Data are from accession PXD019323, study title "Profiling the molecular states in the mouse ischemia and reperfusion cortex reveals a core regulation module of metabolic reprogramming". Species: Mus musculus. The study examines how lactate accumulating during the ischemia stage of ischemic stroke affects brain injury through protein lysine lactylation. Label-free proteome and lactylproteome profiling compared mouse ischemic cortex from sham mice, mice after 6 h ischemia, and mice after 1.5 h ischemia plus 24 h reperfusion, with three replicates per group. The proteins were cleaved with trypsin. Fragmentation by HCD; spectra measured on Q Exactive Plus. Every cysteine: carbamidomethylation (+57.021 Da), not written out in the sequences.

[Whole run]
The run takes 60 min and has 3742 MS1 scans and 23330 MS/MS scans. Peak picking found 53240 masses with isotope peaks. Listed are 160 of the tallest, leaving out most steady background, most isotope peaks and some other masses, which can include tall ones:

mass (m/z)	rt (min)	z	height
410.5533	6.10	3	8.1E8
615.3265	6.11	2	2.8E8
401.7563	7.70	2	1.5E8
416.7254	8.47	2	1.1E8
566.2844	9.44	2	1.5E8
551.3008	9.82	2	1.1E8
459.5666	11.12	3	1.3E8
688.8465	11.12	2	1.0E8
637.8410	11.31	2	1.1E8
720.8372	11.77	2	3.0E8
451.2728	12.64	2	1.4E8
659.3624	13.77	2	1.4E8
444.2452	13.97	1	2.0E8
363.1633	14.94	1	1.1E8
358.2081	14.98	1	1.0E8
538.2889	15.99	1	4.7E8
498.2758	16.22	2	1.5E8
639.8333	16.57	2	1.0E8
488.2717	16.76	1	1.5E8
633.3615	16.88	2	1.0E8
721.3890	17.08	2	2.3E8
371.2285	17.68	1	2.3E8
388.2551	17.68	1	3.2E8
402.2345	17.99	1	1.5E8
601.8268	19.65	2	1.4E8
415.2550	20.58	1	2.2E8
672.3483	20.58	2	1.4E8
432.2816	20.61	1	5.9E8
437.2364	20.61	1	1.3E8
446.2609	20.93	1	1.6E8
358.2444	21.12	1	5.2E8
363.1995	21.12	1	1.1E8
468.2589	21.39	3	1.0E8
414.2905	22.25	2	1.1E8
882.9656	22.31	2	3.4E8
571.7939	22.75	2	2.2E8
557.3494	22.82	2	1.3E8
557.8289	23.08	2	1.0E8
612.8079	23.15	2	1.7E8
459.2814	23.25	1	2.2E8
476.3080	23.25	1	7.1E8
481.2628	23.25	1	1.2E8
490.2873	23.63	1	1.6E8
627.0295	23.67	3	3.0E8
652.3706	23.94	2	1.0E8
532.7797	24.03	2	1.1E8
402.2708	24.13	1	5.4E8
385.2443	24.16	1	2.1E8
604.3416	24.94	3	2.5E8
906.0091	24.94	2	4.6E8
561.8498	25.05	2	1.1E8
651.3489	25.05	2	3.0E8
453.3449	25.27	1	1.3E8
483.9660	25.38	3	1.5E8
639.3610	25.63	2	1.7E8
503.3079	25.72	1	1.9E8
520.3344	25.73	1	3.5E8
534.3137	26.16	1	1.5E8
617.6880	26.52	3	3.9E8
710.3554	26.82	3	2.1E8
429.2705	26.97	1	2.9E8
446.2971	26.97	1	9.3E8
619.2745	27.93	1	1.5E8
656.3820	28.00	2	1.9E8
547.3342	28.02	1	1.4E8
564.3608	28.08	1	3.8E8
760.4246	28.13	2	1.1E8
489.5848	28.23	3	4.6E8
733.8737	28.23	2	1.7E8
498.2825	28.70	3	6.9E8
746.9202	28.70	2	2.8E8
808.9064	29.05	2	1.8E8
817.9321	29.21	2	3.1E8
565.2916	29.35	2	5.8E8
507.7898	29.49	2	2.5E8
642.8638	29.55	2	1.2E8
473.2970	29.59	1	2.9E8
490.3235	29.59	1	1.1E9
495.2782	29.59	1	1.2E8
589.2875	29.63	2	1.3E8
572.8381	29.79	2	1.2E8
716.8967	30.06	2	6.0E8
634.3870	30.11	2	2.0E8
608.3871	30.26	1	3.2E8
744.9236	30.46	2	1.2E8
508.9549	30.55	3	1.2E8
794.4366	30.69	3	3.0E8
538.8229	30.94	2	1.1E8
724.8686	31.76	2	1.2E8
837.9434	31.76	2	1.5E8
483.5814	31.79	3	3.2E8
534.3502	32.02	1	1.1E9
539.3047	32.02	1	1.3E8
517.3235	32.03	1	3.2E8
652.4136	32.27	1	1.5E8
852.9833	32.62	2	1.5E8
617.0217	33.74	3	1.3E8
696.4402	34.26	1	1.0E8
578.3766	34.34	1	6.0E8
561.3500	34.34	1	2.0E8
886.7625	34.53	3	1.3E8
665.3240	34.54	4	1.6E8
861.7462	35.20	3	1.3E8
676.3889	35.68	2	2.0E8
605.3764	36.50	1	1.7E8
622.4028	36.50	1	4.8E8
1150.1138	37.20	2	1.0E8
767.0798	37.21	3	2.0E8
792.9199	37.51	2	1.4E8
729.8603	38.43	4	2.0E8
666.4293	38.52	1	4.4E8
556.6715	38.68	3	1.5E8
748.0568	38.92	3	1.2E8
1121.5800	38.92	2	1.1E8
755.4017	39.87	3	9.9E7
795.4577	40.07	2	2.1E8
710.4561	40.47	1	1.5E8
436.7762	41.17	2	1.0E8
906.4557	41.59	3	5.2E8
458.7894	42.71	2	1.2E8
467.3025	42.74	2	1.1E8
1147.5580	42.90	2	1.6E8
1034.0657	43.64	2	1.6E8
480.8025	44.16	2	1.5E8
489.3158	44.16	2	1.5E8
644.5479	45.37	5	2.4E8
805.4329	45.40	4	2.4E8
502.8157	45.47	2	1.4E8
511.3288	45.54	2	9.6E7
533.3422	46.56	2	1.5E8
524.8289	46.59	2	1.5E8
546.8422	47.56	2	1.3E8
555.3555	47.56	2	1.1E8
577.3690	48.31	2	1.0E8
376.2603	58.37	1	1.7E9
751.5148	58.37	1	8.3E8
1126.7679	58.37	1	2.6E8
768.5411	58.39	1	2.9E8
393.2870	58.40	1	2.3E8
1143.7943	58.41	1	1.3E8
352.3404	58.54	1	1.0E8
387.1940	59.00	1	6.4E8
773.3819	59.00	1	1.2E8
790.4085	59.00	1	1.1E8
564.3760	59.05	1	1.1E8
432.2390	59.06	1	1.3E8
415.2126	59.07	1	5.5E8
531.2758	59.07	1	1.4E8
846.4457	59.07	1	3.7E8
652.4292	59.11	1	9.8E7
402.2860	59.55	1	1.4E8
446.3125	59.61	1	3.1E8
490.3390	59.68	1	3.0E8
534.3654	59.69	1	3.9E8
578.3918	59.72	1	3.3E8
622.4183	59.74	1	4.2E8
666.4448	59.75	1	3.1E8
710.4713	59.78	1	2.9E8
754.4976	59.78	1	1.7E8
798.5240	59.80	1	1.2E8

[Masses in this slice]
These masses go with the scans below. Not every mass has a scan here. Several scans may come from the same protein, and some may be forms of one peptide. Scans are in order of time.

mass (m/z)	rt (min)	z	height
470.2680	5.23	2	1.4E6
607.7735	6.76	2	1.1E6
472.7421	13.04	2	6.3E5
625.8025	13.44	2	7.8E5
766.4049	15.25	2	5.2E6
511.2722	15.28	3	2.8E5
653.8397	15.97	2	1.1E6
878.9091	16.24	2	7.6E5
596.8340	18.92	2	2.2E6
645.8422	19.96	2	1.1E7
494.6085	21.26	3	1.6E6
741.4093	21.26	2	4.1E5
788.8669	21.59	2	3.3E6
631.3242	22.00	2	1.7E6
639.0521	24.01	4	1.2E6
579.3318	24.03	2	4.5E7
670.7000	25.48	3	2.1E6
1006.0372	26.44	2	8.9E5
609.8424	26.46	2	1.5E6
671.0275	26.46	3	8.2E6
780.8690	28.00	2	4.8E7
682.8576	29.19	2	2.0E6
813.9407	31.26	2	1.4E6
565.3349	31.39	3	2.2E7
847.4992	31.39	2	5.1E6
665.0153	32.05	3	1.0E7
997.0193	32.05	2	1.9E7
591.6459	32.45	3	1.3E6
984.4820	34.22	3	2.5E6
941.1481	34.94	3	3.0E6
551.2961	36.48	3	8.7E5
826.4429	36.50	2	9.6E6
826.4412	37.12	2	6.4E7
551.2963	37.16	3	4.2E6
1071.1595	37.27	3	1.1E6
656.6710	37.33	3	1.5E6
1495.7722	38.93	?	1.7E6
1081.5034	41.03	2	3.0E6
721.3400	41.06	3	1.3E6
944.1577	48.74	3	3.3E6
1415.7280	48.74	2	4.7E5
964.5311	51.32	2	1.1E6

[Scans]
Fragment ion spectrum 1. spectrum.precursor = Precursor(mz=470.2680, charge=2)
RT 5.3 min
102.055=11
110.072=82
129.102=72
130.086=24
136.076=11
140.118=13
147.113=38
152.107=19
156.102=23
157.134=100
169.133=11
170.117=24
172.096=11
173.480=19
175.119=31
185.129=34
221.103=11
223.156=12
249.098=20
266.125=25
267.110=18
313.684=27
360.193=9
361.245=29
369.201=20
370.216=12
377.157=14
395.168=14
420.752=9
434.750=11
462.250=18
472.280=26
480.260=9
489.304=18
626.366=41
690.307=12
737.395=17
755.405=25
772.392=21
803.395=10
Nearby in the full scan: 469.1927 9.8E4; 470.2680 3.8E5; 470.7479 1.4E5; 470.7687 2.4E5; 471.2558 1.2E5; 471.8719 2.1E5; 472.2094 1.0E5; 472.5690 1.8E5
Marked peaks: y1 = 147.113, y2 = 361.245, y3 = 489.304, y4 = 626.366, y4^2+ = 313.684, y5 = 755.405, y6^2+ = 434.750, b2 = 185.129, y1-H2O = 129.102, y1-NH3 = 130.086, y3-NH3 = 472.280, y5-H2O = 737.395, y5-H2O^2+ = 369.201, a2 = 157.134, internal EH-H2O = 249.098, internal HQ = 266.125, internal EH = 267.110, internal EHQ-H2O = 377.157, internal EHQ = 395.168, internal HQK[+86.0368] = 480.260, Imm-E = 102.055, Imm-H = 110.072
Best candidate: ALEHQK[+86.0368]K
Confidence: good

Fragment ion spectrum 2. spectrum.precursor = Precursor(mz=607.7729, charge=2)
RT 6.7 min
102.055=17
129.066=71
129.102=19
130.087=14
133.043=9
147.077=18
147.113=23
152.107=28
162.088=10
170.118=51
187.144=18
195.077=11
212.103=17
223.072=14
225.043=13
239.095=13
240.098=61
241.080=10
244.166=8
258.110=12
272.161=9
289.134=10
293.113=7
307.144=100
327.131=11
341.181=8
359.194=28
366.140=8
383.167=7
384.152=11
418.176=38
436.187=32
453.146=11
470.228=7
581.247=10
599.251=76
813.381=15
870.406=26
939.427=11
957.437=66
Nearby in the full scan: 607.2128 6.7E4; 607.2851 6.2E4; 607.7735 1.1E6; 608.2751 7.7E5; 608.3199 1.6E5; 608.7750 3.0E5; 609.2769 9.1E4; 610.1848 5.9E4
Marked peaks: y1 = 147.113, y2 = 307.144, y3 = 436.187, y4 = 599.251, y5 = 813.381, y6 = 870.406, y7 = 957.437, b2 = 258.110, y1-H2O = 129.102, y1-NH3 = 130.087, y2-H2O = 289.134, y3-H2O = 418.176, y7-H2O = 939.427, b2-H2O = 240.098, b2-NH3 = 241.080, b3-H2O = 327.131, b4-H2O = 384.152, a1 = 102.055, internal GK[+86.0368]-CO = 244.166, internal GK[+86.0368] = 272.161, internal YE = 293.113, internal SGK[+86.0368]-H2O = 341.181, internal SGK[+86.0368] = 359.194, internal YEC = 453.146, Imm-C(cam) = 133.043
Best candidate: EQSGK[+86.0368]YECK
Confidence: good

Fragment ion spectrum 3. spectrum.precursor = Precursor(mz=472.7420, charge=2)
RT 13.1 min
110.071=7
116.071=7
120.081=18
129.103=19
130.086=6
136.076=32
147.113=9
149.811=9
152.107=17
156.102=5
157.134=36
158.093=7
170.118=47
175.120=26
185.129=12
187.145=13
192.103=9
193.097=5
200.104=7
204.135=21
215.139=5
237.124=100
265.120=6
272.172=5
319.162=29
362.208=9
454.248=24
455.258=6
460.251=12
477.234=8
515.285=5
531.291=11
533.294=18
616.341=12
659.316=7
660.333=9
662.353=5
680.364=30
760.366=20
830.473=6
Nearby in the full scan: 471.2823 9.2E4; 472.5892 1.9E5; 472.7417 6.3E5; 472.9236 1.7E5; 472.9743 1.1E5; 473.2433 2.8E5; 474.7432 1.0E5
Marked peaks: y1 = 147.113, y2 = 204.135, y3 = 319.162, y4 = 533.294, y5 = 680.364, b2 = 265.120, y1-H2O = 129.103, y1-NH3 = 130.086, y4-H2O = 515.285, y5-H2O = 662.353, a2 = 237.124, internal FK[+86.0368] = 362.208, internal FK[+86.0368]D = 477.234, Imm-F = 120.081, Imm-Y = 136.076
Best candidate: TYFK[+86.0368]DGK
Confidence: good

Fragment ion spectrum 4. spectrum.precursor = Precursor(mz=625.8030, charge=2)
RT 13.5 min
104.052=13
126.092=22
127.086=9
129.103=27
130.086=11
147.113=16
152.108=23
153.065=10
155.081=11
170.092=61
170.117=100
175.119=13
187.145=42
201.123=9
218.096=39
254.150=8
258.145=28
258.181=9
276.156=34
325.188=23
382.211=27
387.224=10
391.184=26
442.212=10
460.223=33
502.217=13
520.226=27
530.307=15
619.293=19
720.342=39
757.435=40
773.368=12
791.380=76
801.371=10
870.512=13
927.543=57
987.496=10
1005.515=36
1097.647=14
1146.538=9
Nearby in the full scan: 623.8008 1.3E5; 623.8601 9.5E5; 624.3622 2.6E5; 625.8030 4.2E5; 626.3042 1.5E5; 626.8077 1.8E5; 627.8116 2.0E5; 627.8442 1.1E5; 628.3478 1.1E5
Marked peaks: y1 = 147.113, y2 = 276.156, y3 = 391.184, y4 = 520.226, y5 = 619.293, y6 = 720.342, y7 = 791.380, y8 = 1005.515, b3 = 460.223, y1-H2O = 129.103, y1-NH3 = 130.086, y2-H2O = 258.145, y4-H2O = 502.217, y7-H2O = 773.368, y8-H2O = 987.496, b3-H2O = 442.212, a2 = 218.096, internal TV = 201.123, internal K[+86.0368]AT = 387.224, Imm-M = 104.052
Best candidate: NMK[+86.0368]ATVEDEK
Confidence: good

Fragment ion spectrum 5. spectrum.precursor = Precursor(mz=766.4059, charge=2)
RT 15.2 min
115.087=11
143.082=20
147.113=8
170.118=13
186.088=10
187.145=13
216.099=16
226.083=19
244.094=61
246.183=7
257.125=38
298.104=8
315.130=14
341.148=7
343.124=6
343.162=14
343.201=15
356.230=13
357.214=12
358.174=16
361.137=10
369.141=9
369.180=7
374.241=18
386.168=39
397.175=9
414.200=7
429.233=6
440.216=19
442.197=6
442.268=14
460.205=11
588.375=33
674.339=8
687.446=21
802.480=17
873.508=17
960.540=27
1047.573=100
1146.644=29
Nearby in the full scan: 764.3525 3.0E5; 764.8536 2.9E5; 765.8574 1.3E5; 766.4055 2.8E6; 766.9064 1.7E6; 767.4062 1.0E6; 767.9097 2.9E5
Marked peaks: y1 = 147.113, y2 = 246.183, y3 = 374.241, y4 = 588.375, y5 = 687.446, y7 = 873.508, y8 = 960.540, y9 = 1047.573, y10 = 1146.644, b2 = 143.082, b3 = 257.125, b4 = 386.168, y3-H2O = 356.230, y3-NH3 = 357.214, b4-NH3 = 369.141, a2 = 115.087, a4 = 358.174, internal AN = 186.088, internal NE-CO = 216.099, internal NE-H2O = 226.083, internal NE = 244.094, internal ANE = 315.130, internal NEV = 343.162, internal K[+86.0368]Q = 343.201, internal SSAD = 361.137, internal ANEV = 414.200, internal DVK[+86.0368] = 429.233, internal VK[+86.0368]Q = 442.268
Best candidate: AANEVSSADVK[+86.0368]QVK
Confidence: good

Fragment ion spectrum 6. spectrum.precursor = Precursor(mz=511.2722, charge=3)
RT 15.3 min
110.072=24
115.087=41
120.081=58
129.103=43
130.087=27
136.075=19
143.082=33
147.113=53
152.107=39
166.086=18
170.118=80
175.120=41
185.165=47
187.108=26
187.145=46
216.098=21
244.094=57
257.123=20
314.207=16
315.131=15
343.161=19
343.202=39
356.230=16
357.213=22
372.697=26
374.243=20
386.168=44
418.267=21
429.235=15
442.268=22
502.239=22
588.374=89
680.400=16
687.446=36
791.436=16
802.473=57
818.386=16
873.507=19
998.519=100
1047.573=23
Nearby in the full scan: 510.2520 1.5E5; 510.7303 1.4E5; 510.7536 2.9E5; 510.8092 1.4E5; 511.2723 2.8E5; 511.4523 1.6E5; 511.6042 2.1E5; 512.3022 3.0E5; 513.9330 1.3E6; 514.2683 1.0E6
The same neutral mass as scan 5, at another charge and at about the same time. The peaks in common include that scan's b3, b4, y1, y3, y4, y5, y7 and y9.
Marked peaks: y1 = 147.113, y3 = 374.243, y4 = 588.374, y5 = 687.446, y6 = 802.473, y7 = 873.507, y9 = 1047.573, b2 = 143.082, b3 = 257.123, b4 = 386.168, y1-H2O = 129.103, y1-NH3 = 130.087, y3-H2O = 356.230, y3-NH3 = 357.213, a2 = 115.087, internal ANE = 315.131, internal NEV = 343.161, internal DVK[+86.0368] = 429.235, internal VK[+86.0368]Q = 442.268
Best candidate: AANEVSSADVK[+86.0368]QVK
Confidence: good

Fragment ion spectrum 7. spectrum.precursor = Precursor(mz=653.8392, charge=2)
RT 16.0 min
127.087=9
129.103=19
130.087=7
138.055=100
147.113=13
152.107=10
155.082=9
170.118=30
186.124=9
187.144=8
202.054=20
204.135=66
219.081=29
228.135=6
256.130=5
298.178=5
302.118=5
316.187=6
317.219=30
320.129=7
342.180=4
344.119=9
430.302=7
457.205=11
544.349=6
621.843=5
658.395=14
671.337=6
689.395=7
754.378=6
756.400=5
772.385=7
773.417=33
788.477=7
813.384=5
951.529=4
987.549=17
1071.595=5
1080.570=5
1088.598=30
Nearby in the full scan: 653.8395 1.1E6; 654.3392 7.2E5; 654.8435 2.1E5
Marked peaks: y1 = 147.113, y2 = 204.135, y3 = 317.219, y4 = 430.302, y5 = 544.349, y6 = 658.395, y7 = 773.417, y8 = 987.549, y9 = 1088.598, b2 = 219.081, b3 = 320.129, y1-H2O = 129.103, y1-NH3 = 130.087, y2-H2O = 186.124, b2-CH4SO = 155.082, b3-CH4SO = 256.130, b3-H2O = 302.118, prec-CH4SO^2+ = 621.843, internal NL = 228.135, internal TK[+86.0368]-H2O = 298.178, internal TK[+86.0368] = 316.187, internal NNL = 342.180, internal DNN = 344.119, internal DNNL = 457.205
Best candidate: AM[+15.9949]TK[+86.0368]DNNLLGK
Confidence: good

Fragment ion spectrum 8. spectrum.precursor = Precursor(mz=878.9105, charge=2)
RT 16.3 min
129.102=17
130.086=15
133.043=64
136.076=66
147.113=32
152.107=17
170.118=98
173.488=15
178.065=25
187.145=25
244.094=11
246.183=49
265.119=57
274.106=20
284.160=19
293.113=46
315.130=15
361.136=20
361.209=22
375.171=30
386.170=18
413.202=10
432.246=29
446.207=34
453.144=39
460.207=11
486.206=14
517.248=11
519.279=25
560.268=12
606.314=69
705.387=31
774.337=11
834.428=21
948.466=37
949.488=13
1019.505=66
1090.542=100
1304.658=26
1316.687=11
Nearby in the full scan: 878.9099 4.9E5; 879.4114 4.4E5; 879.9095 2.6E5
Marked peaks: y1 = 147.113, y2 = 246.183, y3 = 361.209, y4 = 432.246, y5 = 519.279, y6 = 606.314, y7 = 705.387, y8 = 834.428, y9 = 948.466, y10 = 1019.505, y11 = 1090.542, y12 = 1304.658, b2 = 293.113, b3 = 453.144, y1-H2O = 129.102, y1-NH3 = 130.086, a2 = 265.119, internal NE = 244.094, internal SAD = 274.106, internal ANE = 315.130, internal SSAD = 361.136, internal CK[+86.0368] = 375.171, internal AANE = 386.170, internal CK[+86.0368]A = 446.207, internal CK[+86.0368]AA = 517.248, Imm-C(cam) = 133.043, Imm-Y = 136.076
Best candidate: YECK[+86.0368]AANEVSSADVK
Confidence: good

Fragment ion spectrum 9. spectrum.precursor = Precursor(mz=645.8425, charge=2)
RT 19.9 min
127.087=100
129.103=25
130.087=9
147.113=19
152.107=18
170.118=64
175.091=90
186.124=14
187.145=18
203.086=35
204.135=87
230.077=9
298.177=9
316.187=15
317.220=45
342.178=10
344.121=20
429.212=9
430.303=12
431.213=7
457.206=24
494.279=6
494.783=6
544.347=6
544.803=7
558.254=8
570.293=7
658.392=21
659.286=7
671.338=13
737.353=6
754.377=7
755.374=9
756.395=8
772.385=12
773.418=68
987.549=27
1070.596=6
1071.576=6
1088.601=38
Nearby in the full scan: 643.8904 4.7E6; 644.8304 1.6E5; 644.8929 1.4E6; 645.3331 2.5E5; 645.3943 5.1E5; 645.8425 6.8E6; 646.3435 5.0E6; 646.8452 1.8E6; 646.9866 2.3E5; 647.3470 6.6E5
Relative to scan 7, the neutral mass is about 15.99 Da lighter. Shared peaks include that scan's y2, y3, y4, y5, y6, y7, y8 and y9. Moved by the same mass: scan 7's b2 to 203.086.
Marked peaks: y1 = 147.113, y2 = 204.135, y3 = 317.220, y4 = 430.303, y5 = 544.347, y6 = 658.392, y7 = 773.418, y8 = 987.549, y8^2+ = 494.279, y9 = 1088.601, y9^2+ = 544.803, b2 = 203.086, y1-H2O = 129.103, y1-NH3 = 130.087, y2-H2O = 186.124, y7-NH3 = 756.395, y9-H2O = 1070.596, y9-NH3 = 1071.576, a2 = 175.091, internal DN = 230.077, internal TK[+86.0368]-H2O = 298.177, internal TK[+86.0368] = 316.187, internal NNL = 342.178, internal DNN = 344.121, internal TK[+86.0368]D = 431.213, internal DNNL = 457.206, internal K[+86.0368]DNN = 558.254, y8^2+ iso1 = 494.783
Best candidate: AMTK[+86.0368]DNNLLGK
Confidence: good

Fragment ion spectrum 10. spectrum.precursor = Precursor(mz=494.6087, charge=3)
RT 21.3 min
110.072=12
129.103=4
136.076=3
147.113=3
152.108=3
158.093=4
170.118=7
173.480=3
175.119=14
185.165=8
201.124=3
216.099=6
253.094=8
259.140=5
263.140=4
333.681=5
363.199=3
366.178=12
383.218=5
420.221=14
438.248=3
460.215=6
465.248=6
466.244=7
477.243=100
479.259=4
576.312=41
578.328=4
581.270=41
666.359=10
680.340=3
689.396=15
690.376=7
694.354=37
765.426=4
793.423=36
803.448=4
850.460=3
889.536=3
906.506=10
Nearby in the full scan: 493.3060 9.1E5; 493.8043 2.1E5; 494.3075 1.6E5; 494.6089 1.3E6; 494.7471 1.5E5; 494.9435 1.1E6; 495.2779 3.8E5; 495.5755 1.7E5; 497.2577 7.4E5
Marked peaks: y1 = 175.119, y3 = 363.199, y4 = 420.221, y5 = 477.243, y6 = 576.312, y7 = 689.396, b2 = 216.099, b4 = 466.244, b5 = 581.270, b6 = 694.354, b7 = 793.423, b8 = 906.506, y1-NH3 = 158.093, y2-NH3 = 259.140, y5-NH3 = 460.215, a4 = 438.248, a6 = 666.359, a7 = 765.426, internal HD = 253.094, internal IHD = 366.178, internal HDIV = 465.248, internal IHDI = 479.259, Imm-H = 110.072
Best candidate: SQIHDIVLVGGSTR
Confidence: firm

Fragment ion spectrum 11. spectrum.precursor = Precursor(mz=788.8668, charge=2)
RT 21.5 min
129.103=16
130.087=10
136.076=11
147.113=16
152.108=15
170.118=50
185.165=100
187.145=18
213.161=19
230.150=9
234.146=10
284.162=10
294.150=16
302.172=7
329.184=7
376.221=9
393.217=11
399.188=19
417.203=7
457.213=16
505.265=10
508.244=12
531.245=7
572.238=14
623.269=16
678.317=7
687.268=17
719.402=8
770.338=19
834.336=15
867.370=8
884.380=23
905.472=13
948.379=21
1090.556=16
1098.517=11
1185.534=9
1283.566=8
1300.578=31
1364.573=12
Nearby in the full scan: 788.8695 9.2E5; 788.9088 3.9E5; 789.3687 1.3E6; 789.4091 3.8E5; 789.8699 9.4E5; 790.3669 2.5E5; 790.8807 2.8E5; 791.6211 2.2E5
Marked peaks: y1 = 147.113, y2 = 294.150, y3 = 457.213, y4 = 572.238, y5 = 687.268, y6 = 834.336, y7 = 948.379, y10 = 1364.573, b2 = 213.161, y1-H2O = 129.103, y1-NH3 = 130.087, y2-CH4SO = 230.150, y3-CH4SO = 393.217, y4-CH4SO = 508.244, y5-CH4SO = 623.269, y6-CH4SO = 770.338, y7-CH4SO = 884.380, y8-CH4SO = 1098.517, y10-CH4SO = 1300.578, a2 = 185.165, internal SK[+86.0368]-H2O = 284.162, internal SK[+86.0368] = 302.172, internal K[+86.0368]N = 329.184, internal DSK[+86.0368]N = 531.245, Imm-Y = 136.076
Best candidate: LVDSK[+86.0368]NFDDYM[+15.9949]K
Confidence: good

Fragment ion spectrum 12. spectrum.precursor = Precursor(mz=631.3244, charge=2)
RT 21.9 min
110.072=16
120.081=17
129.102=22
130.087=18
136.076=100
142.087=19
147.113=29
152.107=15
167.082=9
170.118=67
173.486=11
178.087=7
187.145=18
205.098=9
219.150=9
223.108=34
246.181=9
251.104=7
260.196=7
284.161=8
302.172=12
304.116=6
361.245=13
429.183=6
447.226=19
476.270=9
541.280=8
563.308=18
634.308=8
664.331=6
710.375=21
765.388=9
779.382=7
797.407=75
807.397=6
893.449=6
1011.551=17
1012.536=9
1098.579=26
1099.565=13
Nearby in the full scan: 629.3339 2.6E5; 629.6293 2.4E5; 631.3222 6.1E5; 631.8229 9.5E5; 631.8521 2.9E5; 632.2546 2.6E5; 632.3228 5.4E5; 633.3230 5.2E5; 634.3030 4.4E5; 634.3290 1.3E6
Marked peaks: y1 = 147.113, y2 = 260.196, y3 = 361.245, y4 = 476.270, y5 = 563.308, y6 = 710.375, y7 = 797.407, y8 = 1011.551, y9 = 1098.579, b2 = 251.104, y1-H2O = 129.102, y1-NH3 = 130.087, y7-H2O = 779.382, y9-NH3^2+ = 541.280, b3-H2O = 447.226, a2 = 223.108, internal SK[+86.0368]-H2O = 284.161, internal SK[+86.0368] = 302.172, internal SDT = 304.116, Imm-F = 120.081, Imm-Y = 136.076
Best candidate: YSK[+86.0368]SFSDTLK
Confidence: good

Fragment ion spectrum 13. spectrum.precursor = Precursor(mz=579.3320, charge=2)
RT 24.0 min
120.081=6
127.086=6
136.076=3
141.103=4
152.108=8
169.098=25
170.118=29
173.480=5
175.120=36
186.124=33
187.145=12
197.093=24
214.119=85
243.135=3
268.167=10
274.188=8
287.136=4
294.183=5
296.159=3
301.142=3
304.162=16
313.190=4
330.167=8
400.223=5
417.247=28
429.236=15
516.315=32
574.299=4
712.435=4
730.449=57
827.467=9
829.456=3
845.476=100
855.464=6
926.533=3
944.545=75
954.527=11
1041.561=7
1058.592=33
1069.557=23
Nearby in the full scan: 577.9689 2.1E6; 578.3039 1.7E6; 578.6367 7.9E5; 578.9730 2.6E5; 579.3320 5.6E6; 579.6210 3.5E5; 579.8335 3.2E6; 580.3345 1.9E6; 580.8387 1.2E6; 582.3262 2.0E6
Marked peaks: y1 = 175.120, y2 = 304.162, y3 = 417.247, y4 = 516.315, y5 = 730.449, y6 = 845.476, y7 = 944.545, y8 = 1058.592, b2 = 214.119, b3 = 313.190, y2-NH3 = 287.136, y3-NH3 = 400.223, y5-H2O = 712.435, y6-H2O = 827.467, y7-H2O = 926.533, y8-NH3 = 1041.561, b2-NH3 = 197.093, b3-NH3 = 296.159, a2 = 186.124, internal LE = 243.135, internal DK[+86.0368] = 330.167, internal VDK[+86.0368] = 429.236
Best candidate: VNVDK[+86.0368]VLER
Confidence: good

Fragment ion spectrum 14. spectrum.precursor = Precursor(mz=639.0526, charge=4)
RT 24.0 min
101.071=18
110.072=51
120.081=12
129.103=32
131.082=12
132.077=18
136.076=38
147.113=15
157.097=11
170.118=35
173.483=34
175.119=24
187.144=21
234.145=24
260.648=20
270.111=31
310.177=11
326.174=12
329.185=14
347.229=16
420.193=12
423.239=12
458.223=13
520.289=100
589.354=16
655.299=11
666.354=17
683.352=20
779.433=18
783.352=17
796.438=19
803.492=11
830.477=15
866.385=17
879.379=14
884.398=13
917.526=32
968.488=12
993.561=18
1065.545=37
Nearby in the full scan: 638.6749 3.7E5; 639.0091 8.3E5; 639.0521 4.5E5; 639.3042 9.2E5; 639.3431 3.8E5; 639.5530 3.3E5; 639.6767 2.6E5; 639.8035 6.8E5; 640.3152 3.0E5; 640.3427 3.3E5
Marked peaks: y1 = 175.119, y3 = 423.239, y4 = 520.289, y4^2+ = 260.648, y5 = 683.352, y6 = 796.438, y8 = 968.488, y9 = 1065.545, b14^2+ = 879.379, internal PGD = 270.111, Imm-Q = 101.071, Imm-H = 110.072, Imm-F = 120.081, Imm-Y = 136.076
Best candidate: NQSHK[+86.0368]EMHCLHPGDLYPFTR
Confidence: speculative

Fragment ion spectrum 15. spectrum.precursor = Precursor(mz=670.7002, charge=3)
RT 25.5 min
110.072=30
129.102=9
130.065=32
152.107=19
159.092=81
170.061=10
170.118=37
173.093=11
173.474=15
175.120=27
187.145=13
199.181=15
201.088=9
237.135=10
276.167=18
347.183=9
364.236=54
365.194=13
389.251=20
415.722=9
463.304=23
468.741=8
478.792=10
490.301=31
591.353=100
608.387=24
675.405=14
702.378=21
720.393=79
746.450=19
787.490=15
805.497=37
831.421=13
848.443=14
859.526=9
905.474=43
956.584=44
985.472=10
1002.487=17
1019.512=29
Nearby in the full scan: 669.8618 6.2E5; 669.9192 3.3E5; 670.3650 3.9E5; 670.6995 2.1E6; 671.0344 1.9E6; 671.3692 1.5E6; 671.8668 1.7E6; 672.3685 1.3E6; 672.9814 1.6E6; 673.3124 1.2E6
Marked peaks: y1 = 175.120, y2 = 276.167, y3 = 389.251, y4 = 490.301, y6 = 720.393, y7 = 848.443, y8 = 905.474, y9 = 1019.512, b3 = 364.236, b4 = 463.304, b6 = 805.497, y6-H2O = 702.378, y7-NH3 = 831.421, y7-H2O^2+ = 415.722, y9-NH3 = 1002.487, b6-H2O = 787.490, a2 = 199.181, internal HV = 237.135, internal HVQ = 365.194, Imm-H = 110.072, Imm-W = 159.092
Best candidate: LIHVQK[+86.0368]WNGQETTLTR
Confidence: good

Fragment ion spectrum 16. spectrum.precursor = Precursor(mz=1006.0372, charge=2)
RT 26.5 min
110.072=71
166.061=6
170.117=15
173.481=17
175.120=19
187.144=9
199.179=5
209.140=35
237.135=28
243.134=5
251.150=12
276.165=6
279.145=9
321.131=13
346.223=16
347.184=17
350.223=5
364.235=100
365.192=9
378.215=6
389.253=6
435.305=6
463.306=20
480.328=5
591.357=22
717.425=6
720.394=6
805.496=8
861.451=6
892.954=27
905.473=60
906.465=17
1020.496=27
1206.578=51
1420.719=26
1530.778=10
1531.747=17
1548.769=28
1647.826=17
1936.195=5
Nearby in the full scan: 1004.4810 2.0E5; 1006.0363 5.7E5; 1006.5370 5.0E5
Relative to scan 15, the neutral mass is about 0.98 Da heavier. Shared peaks include scan 15's b3, b4, b6, y1, y2, y3, y6 and y8. Shifted by that mass: that scan's y9 to 1020.496.
Marked peaks: y1 = 175.120, y2 = 276.165, y3 = 389.253, y6 = 720.394, y8 = 905.473, y9 = 1020.496, y10 = 1206.578, y12 = 1548.769, y13 = 1647.826, y14^2+ = 892.954, b3 = 364.235, b4 = 463.306, b5 = 591.357, b6 = 805.496, b11 = 1420.719, y12-H2O = 1530.778, y12-NH3 = 1531.747, b3-H2O = 346.223, a2 = 199.179, a4 = 435.305, internal HV-CO = 209.140, internal HV = 237.135, internal IH = 251.150, internal HVQ = 365.192, Imm-H = 110.072
Best candidate: LIHVQK[+86.0368]WN[+0.9840]GQETTLTR
Confidence: good

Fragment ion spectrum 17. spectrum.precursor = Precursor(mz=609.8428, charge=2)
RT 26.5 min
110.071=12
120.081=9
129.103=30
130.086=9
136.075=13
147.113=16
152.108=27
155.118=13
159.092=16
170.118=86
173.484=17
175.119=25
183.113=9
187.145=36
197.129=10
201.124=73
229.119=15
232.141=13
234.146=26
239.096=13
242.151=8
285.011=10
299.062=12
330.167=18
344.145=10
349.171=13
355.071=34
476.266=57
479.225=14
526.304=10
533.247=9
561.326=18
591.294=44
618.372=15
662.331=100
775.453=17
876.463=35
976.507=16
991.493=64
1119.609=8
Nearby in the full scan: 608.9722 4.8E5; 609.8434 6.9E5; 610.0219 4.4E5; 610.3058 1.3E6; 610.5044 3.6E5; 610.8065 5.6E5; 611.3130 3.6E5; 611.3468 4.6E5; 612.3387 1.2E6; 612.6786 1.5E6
Marked peaks: y1 = 147.113, y2 = 234.146, y3 = 349.171, y5 = 561.326, y6 = 775.453, y9 = 1119.609, y1-NH3 = 130.086, a2 = 129.103, Imm-W = 159.092
Best candidate: VGTWK[+86.0368]LVDSK
Confidence: fair
Lower-ranked matches: VTGWK[+86.0368]LVDSK [speculative]
The order of two neighbouring residues is in doubt.

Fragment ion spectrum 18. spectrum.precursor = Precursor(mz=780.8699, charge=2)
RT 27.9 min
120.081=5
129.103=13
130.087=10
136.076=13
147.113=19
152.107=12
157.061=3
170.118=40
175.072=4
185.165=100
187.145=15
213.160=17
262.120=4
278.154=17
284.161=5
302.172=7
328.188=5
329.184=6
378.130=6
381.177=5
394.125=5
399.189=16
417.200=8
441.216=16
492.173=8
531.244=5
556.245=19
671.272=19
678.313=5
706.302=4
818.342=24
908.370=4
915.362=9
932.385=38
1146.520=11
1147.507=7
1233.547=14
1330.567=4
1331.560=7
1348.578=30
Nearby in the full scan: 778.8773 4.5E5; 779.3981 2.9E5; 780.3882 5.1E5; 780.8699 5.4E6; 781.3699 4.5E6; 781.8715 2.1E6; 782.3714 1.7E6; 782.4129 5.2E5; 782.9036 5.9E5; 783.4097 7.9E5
Relative to scan 11, the neutral mass is about 15.99 Da lighter. Shared peaks include that scan's b2 and y1. Moved by the same mass: scan 11's y2 to 278.154, y3 to 441.216, y4 to 556.245, y5 to 671.272, y6 to 818.342.
Marked peaks: y1 = 147.113, y2 = 278.154, y3 = 441.216, y4 = 556.245, y5 = 671.272, y6 = 818.342, y7 = 932.385, y8 = 1146.520, y9 = 1233.547, y10 = 1348.578, b2 = 213.160, b3 = 328.188, y1-H2O = 129.103, y1-NH3 = 130.087, y7-NH3 = 915.362, y10-H2O = 1330.567, y10-NH3 = 1331.560, a2 = 185.165, internal NF = 262.120, internal SK[+86.0368]-H2O = 284.161, internal SK[+86.0368] = 302.172, internal K[+86.0368]N = 329.184, internal FDD = 378.130, internal DDY = 394.125, internal DSK[+86.0368]-H2O = 399.189, internal DSK[+86.0368] = 417.200, internal NFDD = 492.173, internal DSK[+86.0368]N = 531.244, Imm-F = 120.081, Imm-Y = 136.076
Best candidate: LVDSK[+86.0368]NFDDYMK
Confidence: good

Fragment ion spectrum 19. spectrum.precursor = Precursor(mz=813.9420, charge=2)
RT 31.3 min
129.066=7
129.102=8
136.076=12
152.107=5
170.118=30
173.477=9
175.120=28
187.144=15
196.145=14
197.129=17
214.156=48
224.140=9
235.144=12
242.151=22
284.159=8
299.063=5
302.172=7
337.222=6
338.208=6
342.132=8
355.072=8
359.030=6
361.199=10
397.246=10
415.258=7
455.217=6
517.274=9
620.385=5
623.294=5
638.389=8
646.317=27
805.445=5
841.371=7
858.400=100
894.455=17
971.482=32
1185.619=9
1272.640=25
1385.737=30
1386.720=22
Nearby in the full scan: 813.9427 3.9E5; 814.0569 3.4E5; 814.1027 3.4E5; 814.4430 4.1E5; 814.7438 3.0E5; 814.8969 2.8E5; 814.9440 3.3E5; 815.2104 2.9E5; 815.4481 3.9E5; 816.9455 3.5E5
Marked peaks: y1 = 175.120, y4 = 517.274, y5 = 646.317, y7 = 858.400, y8 = 971.482, y9 = 1185.619, y10 = 1272.640, y11 = 1385.737, b2 = 242.151, y7-NH3 = 841.371, b2-H2O = 224.140, b3-H2O = 337.222, b3-NH3 = 338.208, b5-H2O = 638.389, a2 = 214.156, internal SK[+86.0368]-H2O = 284.159, internal SK[+86.0368] = 302.172, internal PDE = 342.132, internal LSK[+86.0368]-H2O = 397.246, internal LSK[+86.0368] = 415.258, internal IPDE = 455.217
Best candidate: QILSK[+86.0368]IPDEINDR
Confidence: good

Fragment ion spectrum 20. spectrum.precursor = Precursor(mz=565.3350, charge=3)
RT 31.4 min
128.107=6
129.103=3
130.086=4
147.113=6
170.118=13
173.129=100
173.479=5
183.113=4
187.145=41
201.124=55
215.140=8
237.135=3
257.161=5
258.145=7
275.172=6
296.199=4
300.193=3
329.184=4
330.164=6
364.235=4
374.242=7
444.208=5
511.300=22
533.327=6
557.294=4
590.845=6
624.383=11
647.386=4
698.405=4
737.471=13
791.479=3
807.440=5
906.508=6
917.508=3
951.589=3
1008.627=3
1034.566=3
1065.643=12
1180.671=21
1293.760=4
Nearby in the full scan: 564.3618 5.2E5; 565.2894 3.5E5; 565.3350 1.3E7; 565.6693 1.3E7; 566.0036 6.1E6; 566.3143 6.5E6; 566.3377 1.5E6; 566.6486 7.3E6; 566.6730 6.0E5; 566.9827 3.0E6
Marked peaks: y1 = 147.113, y2 = 275.172, y3 = 374.242, y4 = 511.300, y5 = 624.383, y6 = 737.471, y7 = 951.589, y8 = 1008.627, y9 = 1065.643, y9^2+ = 533.327, y10 = 1180.671, y10^2+ = 590.845, y11 = 1293.760, y11^2+ = 647.386, b2 = 201.124, b3 = 300.193, y1-H2O = 129.103, y1-NH3 = 130.086, y2-H2O = 257.161, y2-NH3 = 258.145, b2-H2O = 183.113, a2 = 173.129, internal TL-CO = 187.145, internal TL = 215.140, internal HV = 237.135, internal GGK[+86.0368] = 329.184, internal LIH = 364.235, internal DGGK[+86.0368] = 444.208
Best candidate: SLVTLDGGK[+86.0368]LIHVQK
Confidence: good

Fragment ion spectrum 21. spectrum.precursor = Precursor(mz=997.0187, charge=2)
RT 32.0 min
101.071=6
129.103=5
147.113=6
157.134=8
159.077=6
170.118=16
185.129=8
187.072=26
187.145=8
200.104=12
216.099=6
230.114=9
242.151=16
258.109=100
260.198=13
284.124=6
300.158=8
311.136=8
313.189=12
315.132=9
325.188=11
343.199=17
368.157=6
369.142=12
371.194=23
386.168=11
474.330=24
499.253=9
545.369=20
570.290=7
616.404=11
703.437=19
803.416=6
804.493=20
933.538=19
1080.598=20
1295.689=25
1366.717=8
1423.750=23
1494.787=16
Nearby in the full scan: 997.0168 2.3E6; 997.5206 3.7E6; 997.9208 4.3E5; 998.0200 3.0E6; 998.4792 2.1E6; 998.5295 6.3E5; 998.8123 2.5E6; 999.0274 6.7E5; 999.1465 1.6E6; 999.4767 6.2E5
Marked peaks: y1 = 147.113, y2 = 260.198, y3 = 474.330, y4 = 545.369, y5 = 616.404, y6 = 703.437, y7 = 804.493, y8 = 933.538, y9 = 1080.598, y11 = 1295.689, y12 = 1366.717, y13 = 1423.750, y14 = 1494.787, b2 = 187.072, b3 = 258.109, b4 = 371.194, b5 = 499.253, b6 = 570.290, y1-H2O = 129.103, y15-NH3^2+ = 803.416, a2 = 159.077, a3 = 230.114, a4 = 343.199, internal AL-CO = 157.134, internal AL = 185.129, internal QA = 200.104, internal SQ = 216.099, internal LQ = 242.151, internal DAL = 300.158, internal ALQ = 313.189, Imm-Q = 101.071
Best candidate: ADALQAGASQFETSAAK[+86.0368]LK
Confidence: good

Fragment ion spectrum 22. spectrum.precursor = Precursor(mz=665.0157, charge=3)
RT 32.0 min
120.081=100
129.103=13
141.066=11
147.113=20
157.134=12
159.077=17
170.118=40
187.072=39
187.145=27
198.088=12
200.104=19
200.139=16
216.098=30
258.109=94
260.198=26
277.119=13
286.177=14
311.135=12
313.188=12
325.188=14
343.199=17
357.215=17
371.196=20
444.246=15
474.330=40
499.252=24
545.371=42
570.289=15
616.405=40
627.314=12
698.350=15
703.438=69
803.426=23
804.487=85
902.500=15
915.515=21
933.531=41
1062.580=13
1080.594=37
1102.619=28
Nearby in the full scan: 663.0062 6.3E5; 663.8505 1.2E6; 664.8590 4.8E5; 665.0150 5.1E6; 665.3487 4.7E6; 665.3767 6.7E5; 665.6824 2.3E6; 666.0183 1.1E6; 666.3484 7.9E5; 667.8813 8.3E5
Same neutral mass as scan 21, at another charge and at about the same time. Recurring here: scan 21's y2, y3, y4, y5, y6, y7, y8 and y9.
Marked peaks: y1 = 147.113, y2 = 260.198, y3 = 474.330, y4 = 545.371, y5 = 616.405, y6 = 703.438, y7 = 804.487, y8 = 933.531, y9 = 1080.594, b2 = 187.072, b3 = 258.109, b4 = 371.196, b5 = 499.252, b6 = 570.289, b7 = 627.314, b8 = 698.350, y1-H2O = 129.103, y8-H2O = 915.515, y9-H2O = 1062.580, a2 = 159.077, a4 = 343.199, internal SQ-H2O = 198.088, internal QA = 200.104, internal SQ = 216.098, internal FE = 277.119, internal AK[+86.0368] = 286.177, internal ALQ = 313.188, internal AAK[+86.0368] = 357.215, internal SAAK[+86.0368] = 444.246, Imm-F = 120.081
Best candidate: ADALQAGASQFETSAAK[+86.0368]LK
Confidence: good

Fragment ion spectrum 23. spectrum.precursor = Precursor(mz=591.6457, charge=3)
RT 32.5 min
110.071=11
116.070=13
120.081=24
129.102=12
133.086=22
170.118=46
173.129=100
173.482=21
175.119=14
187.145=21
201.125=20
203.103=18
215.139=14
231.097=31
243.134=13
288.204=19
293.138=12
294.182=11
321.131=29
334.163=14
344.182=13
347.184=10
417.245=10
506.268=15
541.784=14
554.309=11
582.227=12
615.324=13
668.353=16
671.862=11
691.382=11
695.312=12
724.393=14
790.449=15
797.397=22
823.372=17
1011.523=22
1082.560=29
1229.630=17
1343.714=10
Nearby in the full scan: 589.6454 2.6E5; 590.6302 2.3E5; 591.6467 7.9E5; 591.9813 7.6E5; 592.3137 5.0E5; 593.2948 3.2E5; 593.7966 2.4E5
Marked peaks: y1 = 175.119, y2 = 288.204, y3 = 417.245, y4 = 554.309, y5 = 668.353, y6 = 797.397, y7 = 1011.523, y7^2+ = 506.268, y8 = 1082.560, y8^2+ = 541.784, y9 = 1229.630, y9^2+ = 615.324, y10^2+ = 671.862, b2 = 201.125, a2 = 173.129, internal LT-CO = 187.145, internal TE-CO = 203.103, internal LT = 215.139, internal TE = 231.097, internal EL = 243.134, internal K[+86.0368]E = 344.182, Imm-H = 110.071, Imm-F = 120.081
Best candidate: SLTELFAK[+86.0368]ENHELR
Confidence: good

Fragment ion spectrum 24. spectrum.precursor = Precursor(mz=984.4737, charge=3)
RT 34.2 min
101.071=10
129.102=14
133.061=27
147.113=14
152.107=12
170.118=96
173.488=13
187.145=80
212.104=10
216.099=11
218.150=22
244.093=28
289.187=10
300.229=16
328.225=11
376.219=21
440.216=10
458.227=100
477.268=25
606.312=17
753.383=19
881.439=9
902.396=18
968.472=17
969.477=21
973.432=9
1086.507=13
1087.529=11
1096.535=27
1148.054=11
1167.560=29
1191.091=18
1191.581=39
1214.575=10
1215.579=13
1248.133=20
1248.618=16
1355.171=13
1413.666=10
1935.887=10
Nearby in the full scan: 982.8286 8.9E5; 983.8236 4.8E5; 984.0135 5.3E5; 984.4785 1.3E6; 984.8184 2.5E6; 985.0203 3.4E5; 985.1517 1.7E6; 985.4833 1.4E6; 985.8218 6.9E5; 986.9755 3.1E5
Marked peaks: y1 = 147.113, y2 = 218.150, y3 = 289.187, y4 = 376.219, y5 = 477.268, y6 = 606.312, y7 = 753.383, y8 = 881.439, y9 = 968.472, y11 = 1096.535, y12 = 1167.560, b2 = 244.093, b3 = 458.227, y1-H2O = 129.102, b3-H2O = 440.216, a2 = 216.099, internal K[+86.0368]L-CO = 300.229, internal K[+86.0368]L = 328.225, Imm-Q = 101.071
Best candidate: DQK[+86.0368]LSELDDRADALQAGASQFETSAAK
Confidence: good

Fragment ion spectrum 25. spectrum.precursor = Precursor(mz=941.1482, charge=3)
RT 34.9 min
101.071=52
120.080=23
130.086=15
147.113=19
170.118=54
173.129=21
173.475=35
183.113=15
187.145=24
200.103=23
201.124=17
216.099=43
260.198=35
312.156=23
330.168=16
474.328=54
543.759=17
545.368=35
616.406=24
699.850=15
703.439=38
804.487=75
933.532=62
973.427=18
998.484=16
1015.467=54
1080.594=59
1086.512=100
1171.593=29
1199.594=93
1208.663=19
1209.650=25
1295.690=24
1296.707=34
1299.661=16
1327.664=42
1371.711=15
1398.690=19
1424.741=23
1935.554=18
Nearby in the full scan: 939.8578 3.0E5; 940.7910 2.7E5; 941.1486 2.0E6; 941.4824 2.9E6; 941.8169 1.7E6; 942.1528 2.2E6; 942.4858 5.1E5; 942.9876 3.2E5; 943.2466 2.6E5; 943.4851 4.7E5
Against scan 22, this peptide measures about 828.40 Da heavier. Recurring here: that scan's y2, y3, y4, y5, y6, y7, y8 and y9. Shifted by that mass: that scan's b2 to 1015.467 (b9 here), b3 to 1086.512 (b10 here), b4 to 1199.594 (b11 here), b5 to 1327.664 (b12 here), b6 to 1398.690 (b13 here).
Marked peaks: y1 = 147.113, y2 = 260.198, y3 = 474.328, y4 = 545.368, y5 = 616.406, y6 = 703.439, y7 = 804.487, y8 = 933.532, y9 = 1080.594, y10 = 1208.663, y11 = 1295.690, b2 = 201.124, b3 = 330.168, b9 = 1015.467, b10 = 1086.512, b10^2+ = 543.759, b11 = 1199.594, b12 = 1327.664, b13 = 1398.690, b13^2+ = 699.850, y1-NH3 = 130.086, b2-H2O = 183.113, b3-H2O = 312.156, a2 = 173.129, a11 = 1171.593, a12 = 1299.661, internal QA = 200.103, internal SQ = 216.099, Imm-Q = 101.071, Imm-F = 120.080
Best candidate: LSELDDRADALQAGASQFETSAAK[+86.0368]LK
Confidence: good

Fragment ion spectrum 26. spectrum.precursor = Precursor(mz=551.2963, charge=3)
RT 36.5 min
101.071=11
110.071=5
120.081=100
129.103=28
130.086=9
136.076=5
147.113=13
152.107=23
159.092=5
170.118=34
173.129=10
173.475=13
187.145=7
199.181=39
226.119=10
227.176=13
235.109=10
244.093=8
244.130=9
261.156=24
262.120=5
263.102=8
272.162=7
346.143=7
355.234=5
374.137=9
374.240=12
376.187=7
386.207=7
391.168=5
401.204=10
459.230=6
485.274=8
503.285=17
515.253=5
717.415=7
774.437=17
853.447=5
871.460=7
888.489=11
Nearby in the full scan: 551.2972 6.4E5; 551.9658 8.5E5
Marked peaks: y1 = 147.113, y2 = 261.156, y3 = 374.240, y4 = 503.285, y5 = 717.415, y6 = 774.437, y7 = 888.489, b2 = 227.176, b3 = 355.234, y1-H2O = 129.103, y1-NH3 = 130.086, y2-NH3 = 244.130, y4-H2O = 485.274, y7-NH3 = 871.460, a2 = 199.181, internal DF-CO = 235.109, internal QD = 244.093, internal FN = 262.120, internal DF = 263.102, internal GK[+86.0368] = 272.162, internal NGK[+86.0368] = 386.207, internal GK[+86.0368]E = 401.204, Imm-Q = 101.071, Imm-F = 120.081
Best candidate: LLQDFFNGK[+86.0368]ELNK
Confidence: good

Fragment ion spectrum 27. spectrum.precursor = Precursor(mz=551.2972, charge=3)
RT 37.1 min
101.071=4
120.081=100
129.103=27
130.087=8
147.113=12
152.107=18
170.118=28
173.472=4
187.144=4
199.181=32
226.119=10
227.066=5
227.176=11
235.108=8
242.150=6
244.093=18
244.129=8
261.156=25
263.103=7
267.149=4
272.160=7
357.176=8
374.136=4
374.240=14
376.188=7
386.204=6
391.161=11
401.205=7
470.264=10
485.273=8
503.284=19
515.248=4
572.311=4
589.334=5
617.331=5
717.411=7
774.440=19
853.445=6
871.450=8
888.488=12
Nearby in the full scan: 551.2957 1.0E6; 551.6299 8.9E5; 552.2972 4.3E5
The same precursor as scan 26. Shared peaks include that scan's b2, y1, y2, y3, y4, y5, y6 and y7.
Marked peaks: y1 = 147.113, y2 = 261.156, y3 = 374.240, y4 = 503.284, y5 = 717.411, y6 = 774.440, y7 = 888.488, b2 = 227.176, b4 = 470.264, b5 = 617.331, y1-H2O = 129.103, y1-NH3 = 130.087, y2-NH3 = 244.129, y4-H2O = 485.273, y7-NH3 = 871.450, a2 = 199.181, a5 = 589.334, internal DF-CO = 235.108, internal LQ = 242.150, internal QD = 244.093, internal DF = 263.103, internal GK[+86.0368] = 272.160, internal LQD = 357.176, internal NGK[+86.0368] = 386.204, internal QDF = 391.161, internal GK[+86.0368]E = 401.205, internal NGK[+86.0368]E = 515.248, Imm-Q = 101.071, Imm-F = 120.081
Best candidate: LLQDFFNGK[+86.0368]ELNK
Confidence: good

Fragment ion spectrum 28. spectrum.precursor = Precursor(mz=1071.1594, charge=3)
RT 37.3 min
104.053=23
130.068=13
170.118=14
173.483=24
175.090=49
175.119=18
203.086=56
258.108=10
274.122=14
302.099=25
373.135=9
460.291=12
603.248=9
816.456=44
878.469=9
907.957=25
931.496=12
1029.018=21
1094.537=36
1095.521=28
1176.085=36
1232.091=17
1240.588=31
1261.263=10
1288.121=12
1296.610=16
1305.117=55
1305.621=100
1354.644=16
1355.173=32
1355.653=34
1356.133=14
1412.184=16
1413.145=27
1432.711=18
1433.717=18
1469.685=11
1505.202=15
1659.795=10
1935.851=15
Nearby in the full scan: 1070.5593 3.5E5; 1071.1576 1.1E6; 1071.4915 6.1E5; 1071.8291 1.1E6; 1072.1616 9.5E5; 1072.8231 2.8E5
Marked peaks: y1 = 175.119, y3 = 460.291, y6 = 816.456, y7 = 931.496, y11 = 1432.711, y14^2+ = 907.957, y16^2+ = 1029.018, y17^2+ = 1094.537, y18^2+ = 1176.085, y19^2+ = 1240.588, y20^2+ = 1305.117, y21^2+ = 1354.644, y22^2+ = 1412.184, y23^2+ = 1469.685, y24^2+ = 1505.202, b2 = 203.086, b3 = 274.122, b6 = 603.248, y19-NH3^2+ = 1232.091, y20-NH3^2+ = 1296.610, a2 = 175.090, internal AAD = 258.108, internal ADD = 302.099, internal AADD = 373.135, Imm-M = 104.053, y20^2+ iso1 = 1305.621, y11 iso1 = 1433.717
Best candidate: MAADDVEEYMIERPEPEFQDLNEK[+86.0368]AR
Confidence: good

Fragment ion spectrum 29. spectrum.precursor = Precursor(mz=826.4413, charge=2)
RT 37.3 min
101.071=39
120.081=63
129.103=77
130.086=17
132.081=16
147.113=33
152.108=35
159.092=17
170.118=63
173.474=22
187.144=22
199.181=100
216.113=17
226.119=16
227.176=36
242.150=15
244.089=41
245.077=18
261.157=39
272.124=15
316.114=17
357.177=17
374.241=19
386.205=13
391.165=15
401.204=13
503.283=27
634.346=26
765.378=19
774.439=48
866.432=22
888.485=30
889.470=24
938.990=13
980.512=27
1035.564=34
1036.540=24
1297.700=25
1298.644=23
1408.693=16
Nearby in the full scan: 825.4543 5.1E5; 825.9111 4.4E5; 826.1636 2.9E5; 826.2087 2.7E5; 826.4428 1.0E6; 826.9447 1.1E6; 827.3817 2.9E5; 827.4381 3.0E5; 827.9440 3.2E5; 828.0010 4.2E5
The same neutral mass as scan 26, in a different charge state. The peaks in common include that scan's b2, y1, y2, y3, y4, y6 and y7.
Marked peaks: y1 = 147.113, y2 = 261.157, y3 = 374.241, y4 = 503.283, y6 = 774.439, y7 = 888.485, b2 = 227.176, y1-H2O = 129.103, y1-NH3 = 130.086, y11-NH3 = 1408.693, a2 = 199.181, internal LQ = 242.150, internal LQD = 357.177, internal NGK[+86.0368] = 386.205, internal QDF = 391.165, internal GK[+86.0368]E = 401.204, Imm-Q = 101.071, Imm-F = 120.081
Best candidate: LLQDFFNGK[+86.0368]ELNK
Confidence: good

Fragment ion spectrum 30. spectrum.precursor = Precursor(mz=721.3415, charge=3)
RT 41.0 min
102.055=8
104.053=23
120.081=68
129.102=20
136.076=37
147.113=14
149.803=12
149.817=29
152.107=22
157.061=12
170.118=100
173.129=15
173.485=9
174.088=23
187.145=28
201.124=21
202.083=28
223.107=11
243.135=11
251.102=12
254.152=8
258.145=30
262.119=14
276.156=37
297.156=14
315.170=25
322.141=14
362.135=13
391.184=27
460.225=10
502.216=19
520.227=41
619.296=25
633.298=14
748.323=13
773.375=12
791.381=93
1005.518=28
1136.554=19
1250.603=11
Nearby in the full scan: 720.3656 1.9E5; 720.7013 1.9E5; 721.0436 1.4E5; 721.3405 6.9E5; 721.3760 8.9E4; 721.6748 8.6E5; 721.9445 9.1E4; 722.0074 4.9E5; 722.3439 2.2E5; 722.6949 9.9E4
Against scan 4, this peptide measures about 911.41 Da heavier. The peaks in common include scan 4's y1, y2, y3, y4, y5, y7 and y8.
Marked peaks: y1 = 147.113, y2 = 276.156, y3 = 391.184, y4 = 520.227, y5 = 619.296, y7 = 791.381, y8 = 1005.518, y9 = 1136.554, y10 = 1250.603, b2 = 202.083, b3 = 315.170, y1-H2O = 129.102, y2-H2O = 258.145, y4-H2O = 502.216, y7-H2O = 773.375, b3-H2O = 297.156, b7-NH3 = 748.323, a2 = 174.088, internal SL-CO = 173.129, internal SL = 201.124, internal SY-CO = 223.107, internal LE = 243.135, internal SY = 251.102, internal FN = 262.119, internal SYA = 322.141, internal NMK[+86.0368] = 460.225, Imm-E = 102.055, Imm-M = 104.053, Imm-F = 120.081, Imm-Y = 136.076
Best candidate: NSLESYAFNMK[+86.0368]ATVEDEK
Confidence: good

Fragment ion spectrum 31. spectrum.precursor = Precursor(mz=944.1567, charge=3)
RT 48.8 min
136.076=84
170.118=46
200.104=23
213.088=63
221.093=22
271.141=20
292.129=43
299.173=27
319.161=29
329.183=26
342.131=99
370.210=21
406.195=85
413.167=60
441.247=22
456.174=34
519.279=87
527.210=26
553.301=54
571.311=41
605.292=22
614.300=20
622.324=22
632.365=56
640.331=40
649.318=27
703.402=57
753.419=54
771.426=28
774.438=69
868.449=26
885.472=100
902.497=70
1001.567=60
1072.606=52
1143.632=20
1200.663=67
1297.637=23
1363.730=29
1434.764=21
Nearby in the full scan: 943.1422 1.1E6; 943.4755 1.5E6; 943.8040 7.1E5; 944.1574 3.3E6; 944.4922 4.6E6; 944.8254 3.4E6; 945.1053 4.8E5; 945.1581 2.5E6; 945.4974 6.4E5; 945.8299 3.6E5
Marked peaks: y3 = 319.161, y4 = 406.195, y5 = 519.279, y6 = 632.365, y7 = 703.402, y8 = 774.438, y9 = 902.497, y10 = 1001.567, y11 = 1072.606, y12 = 1143.632, y13 = 1200.663, y14 = 1363.730, y15 = 1434.764, b4 = 571.311, b6 = 771.426, b7 = 885.472, b11 = 1297.637, b11^2+ = 649.318, b4-H2O = 553.301, b5-H2O = 640.331, b6-H2O = 753.419, b7-NH3 = 868.449, b10-NH3^2+ = 605.292, a3 = 329.183, internal QA = 200.104, internal PD = 213.088, internal YG = 221.093, internal QAA = 271.141, internal AYG = 292.129, internal AVQ = 299.173, internal PDE = 342.131, internal AAVQ = 370.210, internal PDEA = 413.167, internal NPDE = 456.174, Imm-Y = 136.076
Best candidate: ELNK[+86.0368]SINPDEAVAYGAAVQAAILSGDK
Confidence: good

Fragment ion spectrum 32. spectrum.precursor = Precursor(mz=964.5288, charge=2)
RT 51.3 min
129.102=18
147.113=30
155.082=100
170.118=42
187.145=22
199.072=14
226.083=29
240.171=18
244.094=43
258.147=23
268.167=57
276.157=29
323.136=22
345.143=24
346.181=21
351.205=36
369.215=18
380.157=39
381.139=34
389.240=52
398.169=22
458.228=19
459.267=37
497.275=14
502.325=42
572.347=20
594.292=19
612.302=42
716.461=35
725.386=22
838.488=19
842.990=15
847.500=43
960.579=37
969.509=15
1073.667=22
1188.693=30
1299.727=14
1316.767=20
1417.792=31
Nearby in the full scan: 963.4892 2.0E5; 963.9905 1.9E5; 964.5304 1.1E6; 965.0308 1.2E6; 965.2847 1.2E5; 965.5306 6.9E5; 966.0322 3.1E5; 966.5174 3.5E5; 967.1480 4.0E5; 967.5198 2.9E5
Marked peaks: y1 = 147.113, y2 = 276.157, y3 = 389.240, y4 = 502.325, y5 = 716.461, y6 = 847.500, y7 = 960.579, y8 = 1073.667, y9 = 1188.693, y10 = 1316.767, y11 = 1417.792, y14^2+ = 842.990, b2 = 244.094, b4 = 398.169, b6 = 612.302, y1-H2O = 129.102, y2-H2O = 258.147, y10-NH3 = 1299.727, b2-H2O = 226.083, b3-H2O = 323.136, b4-H2O = 380.157, b4-NH3 = 381.139, b6-H2O = 594.292, internal PG = 155.082, internal PGL = 268.167, internal TQD = 345.143, internal MK[+86.0368] = 346.181, internal PGLT = 369.215, internal LTQD = 458.228, internal IMK[+86.0368] = 459.267, internal PGLTQ = 497.275, internal IIMK[+86.0368] = 572.347
Best candidate: ENPGLTQDIIMK[+86.0368]ILEK
Confidence: good

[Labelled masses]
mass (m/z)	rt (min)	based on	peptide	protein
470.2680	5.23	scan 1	ALEHQK[+86.0368]K	Pdcd10
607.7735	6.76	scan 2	EQSGK[+86.0368]YECK	Lsamp
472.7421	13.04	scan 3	TYFK[+86.0368]DGK	Pdcd10
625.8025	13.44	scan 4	NMK[+86.0368]ATVEDEK	Hspa8
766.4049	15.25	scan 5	AANEVSSADVK[+86.0368]QVK	Lsamp
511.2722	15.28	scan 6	AANEVSSADVK[+86.0368]QVK	Lsamp
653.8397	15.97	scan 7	AM[+15.9949]TK[+86.0368]DNNLLGK	Hspa8 (or a close relative)
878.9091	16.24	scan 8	YECK[+86.0368]AANEVSSADVK	Lsamp
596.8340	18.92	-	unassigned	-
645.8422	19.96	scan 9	AMTK[+86.0368]DNNLLGK	Hspa8 (or a close relative)
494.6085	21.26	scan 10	SQIHDIVLVGGSTR	Hspa8
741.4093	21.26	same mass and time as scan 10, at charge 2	SQIHDIVLVGGSTR	Hspa8
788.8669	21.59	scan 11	LVDSK[+86.0368]NFDDYM[+15.9949]K	Fabp3
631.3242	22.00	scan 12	YSK[+86.0368]SFSDTLK	Pdcd10
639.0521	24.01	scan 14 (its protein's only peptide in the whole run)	NQSHK[+86.0368]EMHCLHPGDLYPFTR (only a guess)	Scai, if the peptide is right (rests on one peptide)
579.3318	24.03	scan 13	VNVDK[+86.0368]VLER	Vamp2 (or a close relative)
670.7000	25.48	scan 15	LIHVQK[+86.0368]WNGQETTLTR	Fabp3
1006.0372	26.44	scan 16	LIHVQK[+86.0368]WN[+0.9840]GQETTLTR	Fabp3
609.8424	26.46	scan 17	VGTWK[+86.0368]LVDSK (uncertain)	Fabp3, if the peptide is right
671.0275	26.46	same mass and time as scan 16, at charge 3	LIHVQK[+86.0368]WN[+0.9840]GQETTLTR	Fabp3
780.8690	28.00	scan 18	LVDSK[+86.0368]NFDDYMK	Fabp3
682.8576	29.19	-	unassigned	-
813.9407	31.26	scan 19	QILSK[+86.0368]IPDEINDR	Pdcd10
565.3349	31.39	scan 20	SLVTLDGGK[+86.0368]LIHVQK	Fabp3
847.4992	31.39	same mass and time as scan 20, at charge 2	SLVTLDGGK[+86.0368]LIHVQK	Fabp3
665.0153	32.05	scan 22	ADALQAGASQFETSAAK[+86.0368]LK	Vamp2 (or a close relative)
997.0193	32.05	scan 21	ADALQAGASQFETSAAK[+86.0368]LK	Vamp2 (or a close relative)
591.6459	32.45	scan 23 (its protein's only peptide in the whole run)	SLTELFAK[+86.0368]ENHELR	Trnt1 (rests on one peptide)
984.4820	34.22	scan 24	DQK[+86.0368]LSELDDRADALQAGASQFETSAAK	Vamp2 (or a close relative)
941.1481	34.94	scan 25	LSELDDRADALQAGASQFETSAAK[+86.0368]LK	Vamp2 (or a close relative)
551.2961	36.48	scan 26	LLQDFFNGK[+86.0368]ELNK	Hspa8 (or a close relative)
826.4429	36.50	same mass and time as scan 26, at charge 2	LLQDFFNGK[+86.0368]ELNK	Hspa8 (or a close relative)
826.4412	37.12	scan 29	LLQDFFNGK[+86.0368]ELNK	Hspa8 (or a close relative)
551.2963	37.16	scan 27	LLQDFFNGK[+86.0368]ELNK	Hspa8 (or a close relative)
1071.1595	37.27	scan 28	MAADDVEEYMIERPEPEFQDLNEK[+86.0368]AR	Pdcd10
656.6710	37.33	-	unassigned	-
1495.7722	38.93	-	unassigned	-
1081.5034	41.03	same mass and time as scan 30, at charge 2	NSLESYAFNMK[+86.0368]ATVEDEK	Hspa8
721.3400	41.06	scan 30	NSLESYAFNMK[+86.0368]ATVEDEK	Hspa8
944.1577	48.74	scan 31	ELNK[+86.0368]SINPDEAVAYGAAVQAAILSGDK	Hspa8
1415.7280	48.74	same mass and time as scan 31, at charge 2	ELNK[+86.0368]SINPDEAVAYGAAVQAAILSGDK	Hspa8
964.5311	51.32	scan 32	ENPGLTQDIIMK[+86.0368]ILEK	Pdcd10

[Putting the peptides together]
- Scans 1, 3, 12, 19, 28 and 32: 6 peptides of Programmed cell death protein 10 (Pdcd10, Q8VE70). These scans cover residues 54-69, 83-108, 112-124, 159-165 and 170-186 of its 212 residues.
- Scans 2, 5, 6 and 8: 3 peptides of Limbic system-associated membrane protein (Lsamp, Q8BLK3). These scans cover residues 190-212 of its 341 residues.
- Scans 4, 7, 9, 10, 26, 27, 29, 30 and 31: 6 peptides of Heat shock cognate 71 kDa protein (Hspa8, P63017). These scans cover residues 329-342, 349-384, 448-458 and 540-557 of its 646 residues. 2 of the peptides could also come from a close relative.
- Scans 11, 15, 16, 18 and 20: 3 peptides of Fatty acid-binding protein, heart (Fabp3, P11404). These scans cover residues 11-22 and 83-107 of its 133 residues. Scan 17 may belong here too.
- Scans 13, 21, 22, 24 and 25: 4 peptides of Vesicle-associated membrane protein 2 (Vamp2, P63044). These scans cover residues 48-85 of its 116 residues. Each could also come from a close relative.